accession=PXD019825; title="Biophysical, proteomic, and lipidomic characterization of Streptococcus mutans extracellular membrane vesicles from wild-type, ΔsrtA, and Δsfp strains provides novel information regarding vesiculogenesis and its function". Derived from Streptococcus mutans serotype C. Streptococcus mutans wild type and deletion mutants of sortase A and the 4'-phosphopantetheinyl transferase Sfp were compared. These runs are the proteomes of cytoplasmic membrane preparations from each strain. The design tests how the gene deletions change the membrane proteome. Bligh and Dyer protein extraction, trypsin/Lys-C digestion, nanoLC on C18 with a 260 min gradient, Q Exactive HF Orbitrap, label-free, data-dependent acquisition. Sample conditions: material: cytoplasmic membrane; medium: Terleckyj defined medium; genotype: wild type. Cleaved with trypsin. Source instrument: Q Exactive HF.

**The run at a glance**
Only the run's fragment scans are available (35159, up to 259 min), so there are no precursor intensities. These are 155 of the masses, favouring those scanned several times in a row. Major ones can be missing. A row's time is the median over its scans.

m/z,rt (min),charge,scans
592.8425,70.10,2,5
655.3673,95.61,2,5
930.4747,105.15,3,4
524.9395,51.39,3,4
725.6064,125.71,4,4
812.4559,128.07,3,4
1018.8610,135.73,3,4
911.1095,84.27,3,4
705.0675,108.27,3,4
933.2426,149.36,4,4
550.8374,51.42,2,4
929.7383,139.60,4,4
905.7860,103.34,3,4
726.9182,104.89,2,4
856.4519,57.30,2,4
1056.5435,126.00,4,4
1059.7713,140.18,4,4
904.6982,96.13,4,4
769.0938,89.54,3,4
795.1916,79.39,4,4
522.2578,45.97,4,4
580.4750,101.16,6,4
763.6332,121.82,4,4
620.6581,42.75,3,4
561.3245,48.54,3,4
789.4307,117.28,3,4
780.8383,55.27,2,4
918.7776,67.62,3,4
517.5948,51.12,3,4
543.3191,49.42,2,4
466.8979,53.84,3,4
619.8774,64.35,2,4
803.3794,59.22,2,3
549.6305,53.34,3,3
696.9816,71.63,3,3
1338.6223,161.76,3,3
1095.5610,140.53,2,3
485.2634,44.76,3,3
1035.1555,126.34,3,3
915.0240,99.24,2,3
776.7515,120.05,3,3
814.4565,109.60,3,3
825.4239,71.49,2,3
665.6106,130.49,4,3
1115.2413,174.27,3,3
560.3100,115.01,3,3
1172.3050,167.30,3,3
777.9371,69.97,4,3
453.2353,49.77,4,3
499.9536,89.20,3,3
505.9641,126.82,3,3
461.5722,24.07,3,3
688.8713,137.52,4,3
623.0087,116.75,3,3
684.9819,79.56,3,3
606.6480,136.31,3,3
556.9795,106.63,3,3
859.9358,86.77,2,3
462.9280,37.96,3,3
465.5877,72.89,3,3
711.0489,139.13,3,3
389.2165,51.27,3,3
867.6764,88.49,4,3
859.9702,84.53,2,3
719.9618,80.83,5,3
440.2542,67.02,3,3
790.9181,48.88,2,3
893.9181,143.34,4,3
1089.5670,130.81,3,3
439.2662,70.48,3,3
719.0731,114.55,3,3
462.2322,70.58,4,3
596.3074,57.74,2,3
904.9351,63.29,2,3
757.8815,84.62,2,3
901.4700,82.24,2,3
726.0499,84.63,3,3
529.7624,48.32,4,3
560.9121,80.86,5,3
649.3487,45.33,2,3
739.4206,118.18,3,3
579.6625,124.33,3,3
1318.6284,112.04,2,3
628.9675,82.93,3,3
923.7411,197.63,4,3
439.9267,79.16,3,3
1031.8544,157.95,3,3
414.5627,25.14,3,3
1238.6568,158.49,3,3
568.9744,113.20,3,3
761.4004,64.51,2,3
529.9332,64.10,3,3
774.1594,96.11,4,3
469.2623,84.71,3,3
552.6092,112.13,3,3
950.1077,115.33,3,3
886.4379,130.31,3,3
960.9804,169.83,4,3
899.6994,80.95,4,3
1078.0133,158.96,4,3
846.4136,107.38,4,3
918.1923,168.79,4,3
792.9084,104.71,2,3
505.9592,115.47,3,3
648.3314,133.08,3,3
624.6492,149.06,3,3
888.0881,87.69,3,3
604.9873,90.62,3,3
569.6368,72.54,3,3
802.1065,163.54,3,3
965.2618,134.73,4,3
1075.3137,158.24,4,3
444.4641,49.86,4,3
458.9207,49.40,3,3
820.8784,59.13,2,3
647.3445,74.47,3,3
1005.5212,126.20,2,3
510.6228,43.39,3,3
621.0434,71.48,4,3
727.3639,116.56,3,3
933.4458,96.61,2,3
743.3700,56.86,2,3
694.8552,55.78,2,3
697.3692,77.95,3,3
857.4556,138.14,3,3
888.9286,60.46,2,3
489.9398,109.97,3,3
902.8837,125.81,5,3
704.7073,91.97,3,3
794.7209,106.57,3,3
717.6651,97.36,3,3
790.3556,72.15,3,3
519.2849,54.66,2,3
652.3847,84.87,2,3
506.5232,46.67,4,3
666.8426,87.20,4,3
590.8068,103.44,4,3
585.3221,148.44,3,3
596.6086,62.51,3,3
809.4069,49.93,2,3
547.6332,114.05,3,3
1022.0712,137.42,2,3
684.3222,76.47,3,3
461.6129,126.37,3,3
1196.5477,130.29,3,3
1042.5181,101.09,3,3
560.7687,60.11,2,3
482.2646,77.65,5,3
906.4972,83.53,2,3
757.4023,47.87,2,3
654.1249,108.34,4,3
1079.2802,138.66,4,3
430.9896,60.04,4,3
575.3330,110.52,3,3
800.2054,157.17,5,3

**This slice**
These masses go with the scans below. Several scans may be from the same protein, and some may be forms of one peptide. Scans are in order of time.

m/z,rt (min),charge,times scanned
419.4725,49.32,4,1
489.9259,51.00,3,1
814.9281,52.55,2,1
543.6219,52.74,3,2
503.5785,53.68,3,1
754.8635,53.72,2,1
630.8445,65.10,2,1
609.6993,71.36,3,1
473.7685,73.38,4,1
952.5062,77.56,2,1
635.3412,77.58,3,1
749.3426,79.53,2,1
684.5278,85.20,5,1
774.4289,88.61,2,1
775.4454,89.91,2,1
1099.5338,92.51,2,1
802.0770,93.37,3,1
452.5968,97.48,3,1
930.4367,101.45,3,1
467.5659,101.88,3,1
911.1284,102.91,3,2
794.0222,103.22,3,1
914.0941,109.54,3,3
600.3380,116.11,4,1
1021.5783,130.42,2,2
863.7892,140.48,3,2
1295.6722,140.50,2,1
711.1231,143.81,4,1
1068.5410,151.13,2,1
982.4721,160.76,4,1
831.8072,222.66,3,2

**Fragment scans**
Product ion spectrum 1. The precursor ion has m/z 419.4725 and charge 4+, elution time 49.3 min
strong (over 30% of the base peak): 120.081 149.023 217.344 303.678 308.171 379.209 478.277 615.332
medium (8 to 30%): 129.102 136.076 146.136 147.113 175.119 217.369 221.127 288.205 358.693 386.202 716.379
Proposed peptides:
- KQELNQAFTHVFGR - 90%
From: Galactokinase (galK, P96993)
Explained peaks: 120.08 = b2-H2O++, 175.12 = y1, 308.17 = y5++, 358.69 = y6++, 379.21 = y3, 386.20 = b3, 478.28 = y4, 615.33 = y5, 716.38 = y6

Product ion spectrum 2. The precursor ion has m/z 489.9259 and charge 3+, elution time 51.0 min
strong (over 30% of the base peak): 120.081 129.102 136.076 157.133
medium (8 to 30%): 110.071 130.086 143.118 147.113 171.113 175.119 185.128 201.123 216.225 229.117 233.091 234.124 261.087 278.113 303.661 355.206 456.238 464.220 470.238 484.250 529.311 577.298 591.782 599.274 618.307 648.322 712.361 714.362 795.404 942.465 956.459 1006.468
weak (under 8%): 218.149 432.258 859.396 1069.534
Proposed peptides:
- VADILNQHLGMEK - 99%
From: Penicillin-binding protein PBP2X (pbp2x, A0AAX1K0V7)
Explained peaks: 110.07 = imm. H, 129.10 = y1-H2O, 130.09 = y1-NH3, 143.12 = a2, 147.11 = y1, 171.11 = b2, 464.22 = y4, 484.25 = precursor-NH3+++, 577.30 = y5, 714.36 = y6, 956.46 = y8, 1069.53 = y9
Another precursor seems to contribute: AIYNFM[+15.9949]LDEHAK/3 at m/z 489.90, with 185.13 = b2, 218.15 = y2, 355.21 = y3, 599.27 = y5, 712.36 = y6, 859.40 = y7, 1006.47 = y8

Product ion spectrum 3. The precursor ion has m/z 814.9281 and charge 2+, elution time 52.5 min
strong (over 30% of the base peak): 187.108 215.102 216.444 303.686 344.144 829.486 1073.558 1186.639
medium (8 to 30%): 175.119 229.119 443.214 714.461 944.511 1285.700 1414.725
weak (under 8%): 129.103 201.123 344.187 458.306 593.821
Proposed peptides:
- DVEVIEDDKQGIIR - 99%
From: Small ribosomal subunit protein uS8 (rpsH, Q8DS27)
Explained peaks: 175.12 = y1, 187.11 = a2, 201.12 = int VE-CO, 215.10 = b2, 229.12 = int VE, 344.14 = b3, 443.21 = b4, 458.31 = y4, 593.82 = y10++, 714.46 = y6, 829.49 = y7, 944.51 = y8, 1073.56 = y9, 1186.64 = y10, 1285.70 = y11, 1414.73 = y12

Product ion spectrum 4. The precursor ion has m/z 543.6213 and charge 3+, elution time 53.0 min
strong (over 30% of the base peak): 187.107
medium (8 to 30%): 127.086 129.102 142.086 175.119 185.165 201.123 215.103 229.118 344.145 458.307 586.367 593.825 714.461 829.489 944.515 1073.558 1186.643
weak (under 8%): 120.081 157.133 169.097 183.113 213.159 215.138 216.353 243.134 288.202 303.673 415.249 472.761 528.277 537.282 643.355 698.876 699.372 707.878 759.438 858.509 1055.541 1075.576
The same neutral mass as scan 3, at another charge and at about the same time. Recurring here: scan 3's y1, y4, y6, y7, y8, y9, y10 and y10++.
Proposed peptides:
- DVEVIEDDKQGIIR - 99%
From: Small ribosomal subunit protein uS8 (rpsH, Q8DS27)
Explained peaks: 175.12 = y1, 185.17 = int VI-CO, 187.11 = a2, 201.12 = int VE-CO, 213.16 = int VI, 215.10 = b2, 215.14 = int IE-CO, 229.12 = int VE, 243.13 = int IE, 288.20 = y2, 344.15 = b3, 415.25 = y7++, 458.31 = y4, 472.76 = y8++, 528.28 = y9-H2O++, 537.28 = y9++, 586.37 = y5, 593.83 = y10++, 643.36 = y11++, 698.88 = y12-H2O++, 699.37 = y12-NH3++, 707.88 = y12++, 714.46 = y6, 829.49 = y7, 944.52 = y8, 1055.54 = y9-H2O, 1073.56 = y9, 1186.64 = y10

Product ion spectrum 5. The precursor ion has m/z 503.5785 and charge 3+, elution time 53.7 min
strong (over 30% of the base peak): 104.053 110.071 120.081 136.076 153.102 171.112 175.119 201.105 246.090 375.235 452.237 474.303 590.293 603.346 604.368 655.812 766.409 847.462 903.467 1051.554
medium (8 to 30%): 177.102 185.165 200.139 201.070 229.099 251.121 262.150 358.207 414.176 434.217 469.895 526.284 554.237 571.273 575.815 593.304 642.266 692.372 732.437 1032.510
Proposed peptides:
- TPMFEHYEVISR - 99%
From: a variant or close relative of Histidine--tRNA ligase (hisS, Q8CWW2)
Explained peaks: 104.05 = imm. M, 110.07 = imm. H, 120.08 = imm. F, 136.08 = imm. Y, 171.11 = a2, 175.12 = y1, 201.11 = int PM-CO, 229.10 = int PM, 262.15 = y2, 358.21 = y3-NH3, 375.24 = y3, 414.18 = int FEH, 452.24 = y7++, 469.90 = y11+++, 474.30 = y4, 590.29 = y9++, 603.35 = y5, 642.27 = int PMFEH, 655.81 = y10++, 766.41 = y6, 903.47 = y7, 1032.51 = y8

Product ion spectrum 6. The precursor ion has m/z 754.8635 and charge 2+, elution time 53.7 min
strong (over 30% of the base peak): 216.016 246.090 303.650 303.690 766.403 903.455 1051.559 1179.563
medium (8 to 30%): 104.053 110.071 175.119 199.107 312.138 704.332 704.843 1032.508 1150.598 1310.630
The same neutral mass as scan 5, at another charge and at about the same time. The peaks in common include that scan's y1, y6, y7 and y8.
Proposed peptides:
- TPMFEHYEVISR - 99%
From: a variant or close relative of Histidine--tRNA ligase (hisS, Q8CWW2)
Explained peaks: 104.05 = imm. M, 110.07 = imm. H, 175.12 = y1, 199.11 = b2, 312.14 = b3-H2O, 704.33 = y11++, 766.40 = y6, 903.46 = y7, 1032.51 = y8, 1179.56 = y9, 1310.63 = y10

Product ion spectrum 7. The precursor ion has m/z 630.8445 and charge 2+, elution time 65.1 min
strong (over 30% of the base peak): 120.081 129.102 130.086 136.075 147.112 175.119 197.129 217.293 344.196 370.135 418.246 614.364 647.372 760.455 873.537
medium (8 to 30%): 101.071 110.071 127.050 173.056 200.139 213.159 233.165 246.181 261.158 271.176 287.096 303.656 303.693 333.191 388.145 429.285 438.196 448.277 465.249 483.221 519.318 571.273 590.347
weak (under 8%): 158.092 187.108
Proposed peptides:
- N[+0.9840]GNTLLGAATTVK - 98%
From: Penicillin-binding protein PBP2X (pbp2x, A0AAX1K0V7)
Explained peaks: 129.10 = y1-H2O, 130.09 = y1-NH3, 147.11 = y1, 173.06 = b2, 246.18 = y2, 287.10 = b3, 370.14 = b4-H2O, 388.15 = b4, 448.28 = y4, 483.22 = b5-H2O, 519.32 = y5, 590.35 = y6, 647.37 = y7, 760.46 = y8, 873.54 = y9

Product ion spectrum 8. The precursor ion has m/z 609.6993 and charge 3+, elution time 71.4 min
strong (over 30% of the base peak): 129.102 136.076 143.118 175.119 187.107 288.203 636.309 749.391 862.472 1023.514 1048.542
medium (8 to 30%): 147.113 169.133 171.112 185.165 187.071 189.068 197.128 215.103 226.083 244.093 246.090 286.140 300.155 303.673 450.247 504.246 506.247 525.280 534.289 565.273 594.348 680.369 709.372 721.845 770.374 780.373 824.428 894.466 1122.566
Proposed peptides: unknown

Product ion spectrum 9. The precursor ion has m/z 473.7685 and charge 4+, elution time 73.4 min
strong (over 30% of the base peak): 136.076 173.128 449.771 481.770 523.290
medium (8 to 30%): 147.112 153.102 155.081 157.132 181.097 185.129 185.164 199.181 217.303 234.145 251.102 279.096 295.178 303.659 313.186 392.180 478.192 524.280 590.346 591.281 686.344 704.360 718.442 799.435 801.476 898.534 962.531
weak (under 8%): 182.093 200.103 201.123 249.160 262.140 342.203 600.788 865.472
Proposed peptides:
- QALIDYLIPM[+15.9949]KDKLSK - 99%
From: Histidine--tRNA ligase (hisS, Q8CWW2)
Explained peaks: 136.08 = imm. Y, 147.11 = y1, 157.13 = int AL-CO, 173.13 = int LS-CO, 182.09 = b2-H2O, 185.13 = int AL, 200.10 = b2, 201.12 = int LS, 234.15 = y2, 251.10 = int DY-CO, 279.10 = int DY, 295.18 = b3-H2O, 313.19 = b3, 342.20 = int LID, 392.18 = int IDY, 449.77 = y8-CH4SO++, 481.77 = y8++, 523.29 = b5-H2O, 590.35 = y5, 686.34 = b6-H2O, 704.36 = b6, 718.44 = y6, 799.44 = b7-H2O, 801.48 = y7-CH4SO, 865.47 = y7, 898.53 = y8-CH4SO, 962.53 = y8

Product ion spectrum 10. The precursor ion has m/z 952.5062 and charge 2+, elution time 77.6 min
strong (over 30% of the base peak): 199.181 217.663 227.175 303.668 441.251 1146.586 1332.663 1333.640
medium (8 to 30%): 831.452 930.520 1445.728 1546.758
Proposed peptides:
- LIMTLGESEVETGQVAVK - 90%
From: Histidine--tRNA ligase (hisS, Q8CWW2)
Explained peaks: 199.18 = a2, 227.18 = b2, 441.25 = b4-H2O, 831.45 = y8, 930.52 = y9, 1146.59 = y11, 1332.66 = y13, 1445.73 = y14, 1546.76 = y15

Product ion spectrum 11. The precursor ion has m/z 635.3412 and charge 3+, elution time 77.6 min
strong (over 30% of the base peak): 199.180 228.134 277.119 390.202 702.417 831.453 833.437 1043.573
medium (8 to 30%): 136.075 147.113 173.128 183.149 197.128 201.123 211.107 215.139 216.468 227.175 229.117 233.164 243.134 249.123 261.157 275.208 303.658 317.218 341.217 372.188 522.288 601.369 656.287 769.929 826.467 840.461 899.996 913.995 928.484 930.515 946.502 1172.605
Same neutral mass as scan 10, at another charge and at about the same time. Recurring here: scan 10's b2, y8 and y9.
Proposed peptides:
- LIMTLGESEVETGQVAVK - 90%
From: Histidine--tRNA ligase (hisS, Q8CWW2)
Explained peaks: 147.11 = y1, 199.18 = a2, 227.18 = b2, 317.22 = y3, 601.37 = y6, 702.42 = y7, 831.45 = y8, 930.52 = y9

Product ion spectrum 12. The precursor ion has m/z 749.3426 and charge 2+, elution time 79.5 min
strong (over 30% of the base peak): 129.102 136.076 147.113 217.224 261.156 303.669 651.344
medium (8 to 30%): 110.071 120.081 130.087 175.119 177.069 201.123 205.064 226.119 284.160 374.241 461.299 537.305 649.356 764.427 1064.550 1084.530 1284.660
Proposed peptides:
- M[+15.9949]GNDNWLNYLNK - 99%
From: Penicillin-binding protein PBP2X (pbp2x, A0AAX1K0V7)
Explained peaks: 129.10 = y1-H2O, 130.09 = y1-NH3, 136.08 = imm. Y, 147.11 = y1, 177.07 = a2, 205.06 = b2, 261.16 = y2, 374.24 = y3, 537.31 = y4, 651.34 = y5, 764.43 = y6, 1064.55 = y8

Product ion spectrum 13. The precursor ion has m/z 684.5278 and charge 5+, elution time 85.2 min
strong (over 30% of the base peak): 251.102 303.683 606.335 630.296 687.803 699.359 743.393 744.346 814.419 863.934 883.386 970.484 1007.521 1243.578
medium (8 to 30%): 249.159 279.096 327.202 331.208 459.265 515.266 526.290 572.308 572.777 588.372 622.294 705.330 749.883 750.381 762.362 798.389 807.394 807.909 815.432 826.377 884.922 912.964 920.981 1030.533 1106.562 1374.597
Proposed peptides:
- EKEDKEAVENAPSILDYLDDDSQAHFQGVR - 90%
From: Histidine--tRNA ligase (hisS, Q8CWW2)
Explained peaks: 251.10 = int DY-CO, 279.10 = int DY, 331.21 = y3, 459.27 = y4, 515.27 = y9++, 526.29 = int PSILD, 572.78 = y10++, 606.34 = y5, 622.29 = b11++, 630.30 = y11++, 687.80 = y12++, 705.33 = b13-H2O++, 743.39 = y6, 744.35 = y13++, 762.36 = b14-NH3++, 826.38 = b22+++, 883.39 = y15++, 884.92 = b16++, 1243.58 = b11, 1374.60 = y12

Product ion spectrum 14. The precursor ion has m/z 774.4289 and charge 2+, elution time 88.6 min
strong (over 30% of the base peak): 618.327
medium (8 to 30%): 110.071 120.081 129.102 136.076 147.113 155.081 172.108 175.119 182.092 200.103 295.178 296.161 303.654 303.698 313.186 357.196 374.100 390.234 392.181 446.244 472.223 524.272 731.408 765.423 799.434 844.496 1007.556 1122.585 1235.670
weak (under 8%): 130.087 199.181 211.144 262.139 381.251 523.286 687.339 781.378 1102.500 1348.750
Relative to scan 9, the neutral mass is about 344.20 Da lighter. The peaks in common include that scan's b2, b3 and y1. Shifted by that mass: scan 9's y8 to 618.33 (y5 here).
Proposed peptides:
- QALIDYLIPMKDK - 99%
From: Histidine--tRNA ligase (hisS, Q8CWW2)
Explained peaks: 129.10 = y1-H2O, 130.09 = y1-NH3, 136.08 = imm. Y, 147.11 = y1, 172.11 = a2, 182.09 = b2-H2O, 200.10 = b2, 211.14 = int IP, 262.14 = y2, 295.18 = b3-H2O, 296.16 = b3-NH3, 313.19 = b3, 357.20 = int PMK, 390.23 = y3, 392.18 = int IDY, 472.22 = int PMKD, 523.29 = b5-H2O, 524.27 = b5-NH3, 618.33 = y5, 687.34 = b6-NH3, 731.41 = y6, 765.42 = precursor-H2O++, 799.43 = b7-H2O, 844.50 = y7, 1007.56 = y8, 1122.59 = y9, 1235.67 = y10, 1348.75 = y11

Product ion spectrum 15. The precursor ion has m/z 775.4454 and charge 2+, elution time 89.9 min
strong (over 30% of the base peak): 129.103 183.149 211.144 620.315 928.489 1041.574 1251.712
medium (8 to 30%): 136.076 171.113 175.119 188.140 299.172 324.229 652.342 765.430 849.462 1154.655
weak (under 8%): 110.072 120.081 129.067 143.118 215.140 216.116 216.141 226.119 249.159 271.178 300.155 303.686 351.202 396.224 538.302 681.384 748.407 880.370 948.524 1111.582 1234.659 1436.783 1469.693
Proposed peptides:
- IGQPIIYINSLYR - 90%
From: Uncharacterized protein (Q93D99)
Explained peaks: 136.08 = imm. Y, 143.12 = a2, 171.11 = b2, 175.12 = y1, 183.15 = int PI-CO, 211.14 = int PI, 226.12 = int QP, 271.18 = a3, 299.17 = b3, 324.23 = int PII, 396.22 = b4, 538.30 = y4, 652.34 = y5, 681.38 = y11-H2O++, 748.41 = y6-NH3, 765.43 = y6, 928.49 = y7, 1041.57 = y8, 1154.66 = y9, 1251.71 = y10, 1436.78 = y12

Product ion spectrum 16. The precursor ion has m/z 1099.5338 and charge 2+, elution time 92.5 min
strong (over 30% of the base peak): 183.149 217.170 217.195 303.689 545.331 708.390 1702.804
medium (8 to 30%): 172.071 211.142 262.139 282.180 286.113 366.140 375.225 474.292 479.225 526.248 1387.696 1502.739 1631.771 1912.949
Proposed peptides:
- NGNPIAEDSTTYNIYAVIDK - 99%
From: Penicillin-binding protein PBP2X (pbp2x, A0AAX1K0V7)
Explained peaks: 172.07 = b2, 183.15 = int PI-CO, 211.14 = int PI, 262.14 = y2, 282.18 = int PIA, 286.11 = b3, 366.14 = b4-NH3, 375.23 = y3, 474.29 = y4, 479.23 = b5-NH3, 526.25 = int PIAED, 545.33 = y5, 708.39 = y6, 1387.70 = y12, 1502.74 = y13, 1631.77 = y14, 1702.80 = y15, 1912.95 = y17

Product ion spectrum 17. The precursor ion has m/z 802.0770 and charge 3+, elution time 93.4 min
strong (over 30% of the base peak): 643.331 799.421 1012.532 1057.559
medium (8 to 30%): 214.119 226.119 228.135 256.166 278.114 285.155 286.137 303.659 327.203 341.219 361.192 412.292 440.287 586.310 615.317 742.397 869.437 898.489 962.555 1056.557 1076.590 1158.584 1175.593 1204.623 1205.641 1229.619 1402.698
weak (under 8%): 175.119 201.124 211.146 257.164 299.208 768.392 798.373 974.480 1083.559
Proposed peptides:
- VGVAINQGSFANAYNVGVGPQWR - 99%
From: Uncharacterized protein (Q93D99)
Explained peaks: 175.12 = y1, 214.12 = int NV, 226.12 = int PQ, 228.14 = int IN, 256.17 = b3, 278.11 = int YN, 299.21 = a4, 327.20 = b4, 341.22 = int GVAI, 412.29 = a5, 440.29 = b5, 586.31 = y4, 643.33 = y5, 742.40 = y6, 799.42 = y7, 898.49 = y8, 1012.53 = y9, 1158.58 = b12, 1175.59 = y10, 1229.62 = b13

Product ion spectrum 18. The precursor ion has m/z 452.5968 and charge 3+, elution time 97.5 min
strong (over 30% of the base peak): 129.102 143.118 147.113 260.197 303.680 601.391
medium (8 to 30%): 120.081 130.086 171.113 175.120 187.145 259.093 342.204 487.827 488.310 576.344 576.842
Proposed peptides:
- AVEELNVLLDIK - 90%
From: Galactokinase (galK, P96993)
Explained peaks: 129.10 = y1-H2O, 130.09 = y1-NH3, 143.12 = a2, 147.11 = y1, 171.11 = b2, 259.09 = int EE, 260.20 = y2, 342.20 = int LLD, 488.31 = y4, 601.39 = y5

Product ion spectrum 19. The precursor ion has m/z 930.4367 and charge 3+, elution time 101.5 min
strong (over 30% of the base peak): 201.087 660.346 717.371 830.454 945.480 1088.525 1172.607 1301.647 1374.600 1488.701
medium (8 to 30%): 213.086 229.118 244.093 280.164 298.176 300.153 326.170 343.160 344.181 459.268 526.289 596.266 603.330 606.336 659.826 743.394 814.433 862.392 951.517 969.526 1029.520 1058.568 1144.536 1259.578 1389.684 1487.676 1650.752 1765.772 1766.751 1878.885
Relative to scan 13, this peptide measures about 629.31 Da lighter. Recurring here: scan 13's y4, y5, y6 and y12.
Proposed peptides:
- EAVENAPSILDYLDDDSQAHFQGVR - 99%
From: Histidine--tRNA ligase (hisS, Q8CWW2)
Explained peaks: 201.09 = b2, 280.16 = int PSI-H2O, 298.18 = int PSI, 300.15 = b3, 343.16 = int VEN, 459.27 = y4, 526.29 = int PSILD, 596.27 = b6-H2O, 606.34 = y5, 743.39 = y6, 814.43 = y7, 1029.52 = y9, 1088.53 = y19++, 1144.54 = y10, 1259.58 = y11, 1374.60 = y12, 1487.68 = y13, 1650.75 = y14, 1765.77 = y15, 1878.89 = y16

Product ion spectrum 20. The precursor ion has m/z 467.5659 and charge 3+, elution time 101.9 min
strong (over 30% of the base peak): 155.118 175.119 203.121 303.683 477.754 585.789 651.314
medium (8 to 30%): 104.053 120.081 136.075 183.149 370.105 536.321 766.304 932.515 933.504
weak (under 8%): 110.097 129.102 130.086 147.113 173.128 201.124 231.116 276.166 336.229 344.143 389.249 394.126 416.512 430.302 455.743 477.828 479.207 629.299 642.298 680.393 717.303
Proposed peptides:
- VMTDPIADFLTR with a sodium ion in place of a proton (+21.982 Da) (unlocalised) - 90%
From: Small ribosomal subunit protein uS8 (rpsH, Q8DS27)
Explained peaks: 104.05 = imm. M, 120.08 = imm. F, 175.12 = y1, 203.12 = a2, 231.12 = b2, 276.17 = y2, 389.25 = y3, 477.75 = y8++, 536.32 = y4, 585.79 = y10++, 642.30 = y11-H2O++, 651.31 = y11++

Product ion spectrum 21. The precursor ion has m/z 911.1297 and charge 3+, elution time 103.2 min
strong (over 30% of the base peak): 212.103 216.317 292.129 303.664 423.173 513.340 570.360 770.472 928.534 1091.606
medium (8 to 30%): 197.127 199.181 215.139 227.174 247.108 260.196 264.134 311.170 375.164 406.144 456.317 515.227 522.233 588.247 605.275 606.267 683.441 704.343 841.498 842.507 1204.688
Proposed peptides:
- QYMVTVGTDPNYGTLYSASLGGPVIK - 99%
From: Penicillin-binding protein PBP2X (pbp2x, A0AAX1K0V7)
Explained peaks: 197.13 = int PV, 212.10 = int PN, 215.14 = int TL, 260.20 = y2, 264.13 = a2, 292.13 = b2, 311.17 = int GGPV, 375.16 = int PNY, 406.14 = b3-NH3, 423.17 = b3, 456.32 = y4, 513.34 = y5, 522.23 = b4, 570.36 = y6, 605.28 = b5-H2O, 606.27 = b5-NH3, 683.44 = y7, 704.34 = b6-H2O, 770.47 = y8, 841.50 = y9, 928.53 = y10, 1091.61 = y11, 1204.69 = y12

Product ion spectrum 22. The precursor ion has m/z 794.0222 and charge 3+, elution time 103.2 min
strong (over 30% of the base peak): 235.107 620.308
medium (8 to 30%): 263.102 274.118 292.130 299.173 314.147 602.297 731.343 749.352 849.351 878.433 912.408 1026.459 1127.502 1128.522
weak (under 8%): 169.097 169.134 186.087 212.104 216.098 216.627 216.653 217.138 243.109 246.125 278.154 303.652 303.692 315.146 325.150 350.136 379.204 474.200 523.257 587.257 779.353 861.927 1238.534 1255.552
Proposed peptides:
- DFSWQNALYQTNYEPGSTMK - 99%
From: Penicillin-binding protein PBP2X (pbp2x, A0AAX1K0V7)
Explained peaks: 186.09 = int NA, 216.10 = int TN, 235.11 = a2, 243.11 = int QN, 246.13 = int SW-CO, 263.10 = b2, 274.12 = int SW, 278.15 = y2, 292.13 = int YQ, 299.17 = int NAL, 314.15 = int QNA, 315.15 = int WQ, 350.14 = b3, 379.20 = y3, 474.20 = int PGSTM, 523.26 = y5, 602.30 = y6-H2O, 620.31 = y6, 731.34 = y7-H2O, 749.35 = y7, 849.35 = b7, 912.41 = y8, 1026.46 = y9, 1127.50 = y10, 1238.53 = y11-NH3, 1255.55 = y11

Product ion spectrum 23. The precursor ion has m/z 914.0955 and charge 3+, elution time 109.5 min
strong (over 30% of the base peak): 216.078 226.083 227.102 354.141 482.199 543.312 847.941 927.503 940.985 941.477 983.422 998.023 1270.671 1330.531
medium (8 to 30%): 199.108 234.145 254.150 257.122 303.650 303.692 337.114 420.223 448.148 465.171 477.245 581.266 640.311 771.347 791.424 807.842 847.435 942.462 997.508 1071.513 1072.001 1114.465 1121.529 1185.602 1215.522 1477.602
Proposed peptides:
- ENQQVLLLTSHFDTMPDMYGWSK - 99%
From: Penicillin-binding protein PBP2X (pbp2x, A0AAX1K0V7)
Explained peaks: 226.08 = b2-H2O, 234.15 = y2, 354.14 = b3-H2O, 420.22 = y3, 477.25 = y4, 482.20 = b4-H2O, 581.27 = b5-H2O, 640.31 = y5, 771.35 = y6, 807.84 = y13++, 983.42 = y8, 1071.51 = y18++, 1114.47 = y9, 1215.52 = y10, 1330.53 = y11, 1477.60 = y12

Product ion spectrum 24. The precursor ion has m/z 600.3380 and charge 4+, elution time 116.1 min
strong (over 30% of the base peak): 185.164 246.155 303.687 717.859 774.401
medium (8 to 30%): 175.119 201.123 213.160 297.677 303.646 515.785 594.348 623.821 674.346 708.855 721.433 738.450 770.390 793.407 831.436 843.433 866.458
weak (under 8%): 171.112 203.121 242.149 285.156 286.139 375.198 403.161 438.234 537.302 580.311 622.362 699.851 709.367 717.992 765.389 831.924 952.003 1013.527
Proposed peptides:
- VLNGLGIAIISTSEGLLTDREAR - 99%
From: Small ribosomal subunit protein uS8 (rpsH, Q8DS27)
Explained peaks: 171.11 = int GL, 175.12 = y1, 185.16 = a2, 201.12 = int IS, 213.16 = b2, 242.15 = int GIA, 246.16 = y2, 285.16 = int LNG, 375.20 = y3, 515.79 = y9++, 537.30 = b6-NH3, 580.31 = y10++, 623.82 = y11++, 674.35 = y12++, 708.86 = y13-H2O++, 717.86 = y13++, 721.43 = b8-NH3, 738.45 = b8, 765.39 = y14-H2O++, 774.40 = y14++, 843.43 = y7-NH3, 866.46 = y16++, 1013.53 = y9-NH3

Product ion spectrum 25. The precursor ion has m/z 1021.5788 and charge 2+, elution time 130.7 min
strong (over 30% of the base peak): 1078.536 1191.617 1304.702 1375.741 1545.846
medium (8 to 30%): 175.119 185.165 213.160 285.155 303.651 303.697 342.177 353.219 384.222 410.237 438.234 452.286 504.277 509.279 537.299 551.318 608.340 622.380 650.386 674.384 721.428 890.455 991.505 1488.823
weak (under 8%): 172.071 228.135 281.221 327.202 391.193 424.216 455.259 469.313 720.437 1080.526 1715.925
Proposed peptides:
- VLNGLGIAIISTSEGLLTDR - 99%
From: Small ribosomal subunit protein uS8 (rpsH, Q8DS27)
Explained peaks: 172.07 = int NG, 175.12 = y1, 185.17 = a2, 213.16 = b2, 228.14 = int LN, 285.16 = int LNG, 327.20 = b3, 342.18 = int NGLG, 384.22 = b4, 391.19 = y3, 504.28 = y4, 537.30 = b6-NH3, 650.39 = b7-NH3, 674.38 = y6, 720.44 = b8-H2O, 721.43 = b8-NH3, 890.46 = y8, 991.51 = y9, 1078.54 = y10, 1191.62 = y11, 1304.70 = y12, 1375.74 = y13, 1488.82 = y14, 1545.85 = y15

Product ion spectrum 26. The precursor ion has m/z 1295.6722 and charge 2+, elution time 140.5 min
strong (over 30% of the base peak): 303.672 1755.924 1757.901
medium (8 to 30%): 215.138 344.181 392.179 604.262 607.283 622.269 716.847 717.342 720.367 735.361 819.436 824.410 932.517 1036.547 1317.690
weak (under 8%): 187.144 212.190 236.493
Proposed peptides:
- TLEYDLVPLDLGDNVIVIMNTNK as its M+1 isotope - 90%
From: Galactokinase (galK, P96993)
Explained peaks: 187.14 = a2, 215.14 = b2, 344.18 = b3, 392.18 = int YDL, 604.26 = b5-H2O, 607.28 = y5, 622.27 = b5, 717.34 = b6-H2O, 720.37 = y6, 735.36 = b6, 819.44 = y7, 932.52 = y8, 1317.69 = y12, 1755.92 = y16

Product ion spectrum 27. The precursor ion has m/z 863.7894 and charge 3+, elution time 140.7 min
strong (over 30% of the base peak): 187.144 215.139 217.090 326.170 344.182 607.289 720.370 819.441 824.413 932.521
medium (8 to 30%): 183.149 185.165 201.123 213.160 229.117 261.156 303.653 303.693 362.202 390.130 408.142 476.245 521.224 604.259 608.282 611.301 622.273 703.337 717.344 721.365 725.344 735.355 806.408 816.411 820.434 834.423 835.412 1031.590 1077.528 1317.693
Proposed peptides:
- TLEYDLVPLDLGDNVIVIMNTNK - 99%
From: Galactokinase (galK, P96993)
Explained peaks: 185.17 = int LV-CO, 187.14 = a2, 201.12 = int DL-CO, 213.16 = int LV, 215.14 = b2, 229.12 = int DL, 261.16 = y2, 326.17 = b3-H2O, 344.18 = b3, 362.20 = y3, 390.13 = int EYD-H2O, 408.14 = int EYD, 476.25 = y4, 521.22 = int LEYD, 604.26 = b5-H2O, 607.29 = y5, 611.30 = int PLDLGD, 622.27 = b5, 703.34 = y6-NH3, 717.34 = b6-H2O, 720.37 = y6, 735.36 = b6, 816.41 = b7-H2O, 819.44 = y7, 834.42 = b7, 932.52 = y8, 1031.59 = y9, 1317.69 = y12

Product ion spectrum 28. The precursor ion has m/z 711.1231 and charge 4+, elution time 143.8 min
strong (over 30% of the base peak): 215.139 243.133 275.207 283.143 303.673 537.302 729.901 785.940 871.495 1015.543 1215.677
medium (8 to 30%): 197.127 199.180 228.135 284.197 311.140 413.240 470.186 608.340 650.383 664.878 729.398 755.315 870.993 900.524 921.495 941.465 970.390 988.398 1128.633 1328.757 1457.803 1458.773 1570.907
Proposed peptides:
- FYSANFEELGIIEISLDHLIFN[+0.9840]KK - 98%
From: Galactokinase (galK, P96993)
Explained peaks: 215.14 = int EL-CO, 243.13 = int EL, 275.21 = y2, 283.14 = a2, 284.20 = int LGI, 311.14 = b2, 413.24 = int ELGI, 537.30 = y4, 608.34 = y10++, 650.38 = y5, 664.88 = y11++, 729.40 = y12++, 785.94 = y13++, 870.99 = y15++, 900.52 = y7, 970.39 = b8-H2O, 988.40 = b8, 1015.54 = y8, 1128.63 = y9, 1215.68 = y10, 1328.76 = y11, 1457.80 = y12

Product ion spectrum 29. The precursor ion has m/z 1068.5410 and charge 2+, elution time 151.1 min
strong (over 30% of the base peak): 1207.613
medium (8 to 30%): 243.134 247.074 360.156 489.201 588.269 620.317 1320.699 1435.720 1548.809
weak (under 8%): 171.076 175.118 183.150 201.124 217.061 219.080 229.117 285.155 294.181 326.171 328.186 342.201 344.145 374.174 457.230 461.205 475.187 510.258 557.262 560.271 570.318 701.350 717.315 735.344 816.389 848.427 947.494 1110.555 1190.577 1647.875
Proposed peptides:
- DMLEVLDIPYVIDTNMVR - 99%
From: Histidine--tRNA ligase (hisS, Q8CWW2)
Explained peaks: 175.12 = y1, 201.12 = int EV-CO, 219.08 = a2, 229.12 = int EV, 243.13 = int LE, 247.07 = b2, 326.17 = int DIP, 328.19 = int VLD, 342.20 = int LEV, 360.16 = b3, 374.17 = int MLE, 457.23 = int EVLD, 461.21 = a4, 489.20 = b4, 560.27 = a5, 588.27 = b5, 620.32 = y5, 701.35 = b6, 735.34 = y6, 848.43 = y7, 947.49 = y8, 1110.56 = y9, 1190.58 = y10-NH3, 1207.61 = y10, 1320.70 = y11, 1435.72 = y12, 1548.81 = y13, 1647.88 = y14

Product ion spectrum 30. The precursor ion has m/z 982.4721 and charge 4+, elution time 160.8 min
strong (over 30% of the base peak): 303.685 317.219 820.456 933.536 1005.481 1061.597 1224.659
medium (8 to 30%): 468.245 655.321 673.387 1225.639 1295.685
Proposed peptides:
- EFHQLGVEC[+57.0215]FGSNNPAIDAETIAMAYQLFNELGIK - 60%
- none of these - 40%
From: Histidine--tRNA ligase (hisS, Q8CWW2), if the peptide is right
Explained peaks: 317.22 = y3, 468.25 = int PAIDA, 655.32 = b5, 673.39 = y6, 820.46 = y7, 933.54 = y8, 1061.60 = y9, 1224.66 = y10, 1295.69 = y11

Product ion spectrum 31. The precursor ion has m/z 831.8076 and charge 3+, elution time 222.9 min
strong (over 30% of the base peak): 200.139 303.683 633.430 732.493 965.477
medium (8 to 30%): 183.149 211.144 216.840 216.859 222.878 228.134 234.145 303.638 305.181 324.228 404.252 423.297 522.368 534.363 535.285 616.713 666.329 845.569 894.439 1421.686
Proposed peptides: no reliable match

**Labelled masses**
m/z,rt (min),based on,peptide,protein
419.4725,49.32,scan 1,KQELNQAFTHVFGR,galK
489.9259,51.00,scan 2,VADILNQHLGMEK,pbp2x
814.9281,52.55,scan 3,DVEVIEDDKQGIIR,rpsH
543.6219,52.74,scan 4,DVEVIEDDKQGIIR,rpsH
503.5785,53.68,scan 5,TPMFEHYEVISR,a variant or close relative of hisS
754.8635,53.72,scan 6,TPMFEHYEVISR,a variant or close relative of hisS
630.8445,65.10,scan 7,N[+0.9840]GNTLLGAATTVK,pbp2x
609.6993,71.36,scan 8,unknown,-
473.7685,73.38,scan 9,QALIDYLIPM[+15.9949]KDKLSK,hisS
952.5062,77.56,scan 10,LIMTLGESEVETGQVAVK,hisS
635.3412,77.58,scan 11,LIMTLGESEVETGQVAVK,hisS
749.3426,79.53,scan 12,M[+15.9949]GNDNWLNYLNK,pbp2x
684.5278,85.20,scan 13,EKEDKEAVENAPSILDYLDDDSQAHFQGVR,hisS
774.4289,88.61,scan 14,QALIDYLIPMKDK,hisS
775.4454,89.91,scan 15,IGQPIIYINSLYR,Uncharacterized protein (Q93D99)
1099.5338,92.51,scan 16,NGNPIAEDSTTYNIYAVIDK,pbp2x
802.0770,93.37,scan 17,VGVAINQGSFANAYNVGVGPQWR,Uncharacterized protein (Q93D99)
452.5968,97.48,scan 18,AVEELNVLLDIK,galK
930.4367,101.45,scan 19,EAVENAPSILDYLDDDSQAHFQGVR,hisS
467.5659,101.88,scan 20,"VMTDPIADFLTR plus a sodium ion in place of a proton (+21.982 Da), site not determined",rpsH
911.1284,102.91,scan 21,QYMVTVGTDPNYGTLYSASLGGPVIK,pbp2x
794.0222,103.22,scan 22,DFSWQNALYQTNYEPGSTMK,pbp2x
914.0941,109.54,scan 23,ENQQVLLLTSHFDTMPDMYGWSK,pbp2x
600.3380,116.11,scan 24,VLNGLGIAIISTSEGLLTDREAR,rpsH
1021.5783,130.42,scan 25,VLNGLGIAIISTSEGLLTDR,rpsH
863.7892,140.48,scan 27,TLEYDLVPLDLGDNVIVIMNTNK,galK
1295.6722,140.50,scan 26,TLEYDLVPLDLGDNVIVIMNTNK as its M+1 isotope,galK
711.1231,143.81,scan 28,FYSANFEELGIIEISLDHLIFN[+0.9840]KK,galK
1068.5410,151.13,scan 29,DMLEVLDIPYVIDTNMVR,hisS
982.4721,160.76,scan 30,EFHQLGVEC[+57.0215]FGSNNPAIDAETIAMAYQLFNELGIK (uncertain),"hisS, if the peptide is right"
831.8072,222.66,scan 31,unknown,-

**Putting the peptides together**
- Scans 1, 18, 26, 27 and 28: 4 peptides of Galactokinase (galK, P96993). These scans cover residues 3-16, 65-88, 193-215 and 234-245 of its 390 residues.
- Scans 2, 7, 12, 16, 21, 22 and 23: 7 peptides of Penicillin-binding protein PBP2X (pbp2x, A0AAX1K0V7). These scans cover residues 84-103, 123-135, 242-254, 323-342, 409-420, 515-540 and 680-702 of its 749 residues.
- Scans 3, 4, 20, 24 and 25: 4 peptides of Small ribosomal subunit protein uS8 (rpsH, Q8DS27). These scans cover residues 2-13, 48-61 and 97-119 of its 132 residues.
- Scans 5, 6, 9, 10, 11, 13, 14, 19 and 29: 7 peptides of Histidine--tRNA ligase (hisS, Q8CWW2) or of its close relatives. Scan 30 may belong here too.
- Scans 15 and 17: 2 peptides of Uncharacterized protein (Q93D99). These scans cover residues 239-274 of its 281 residues.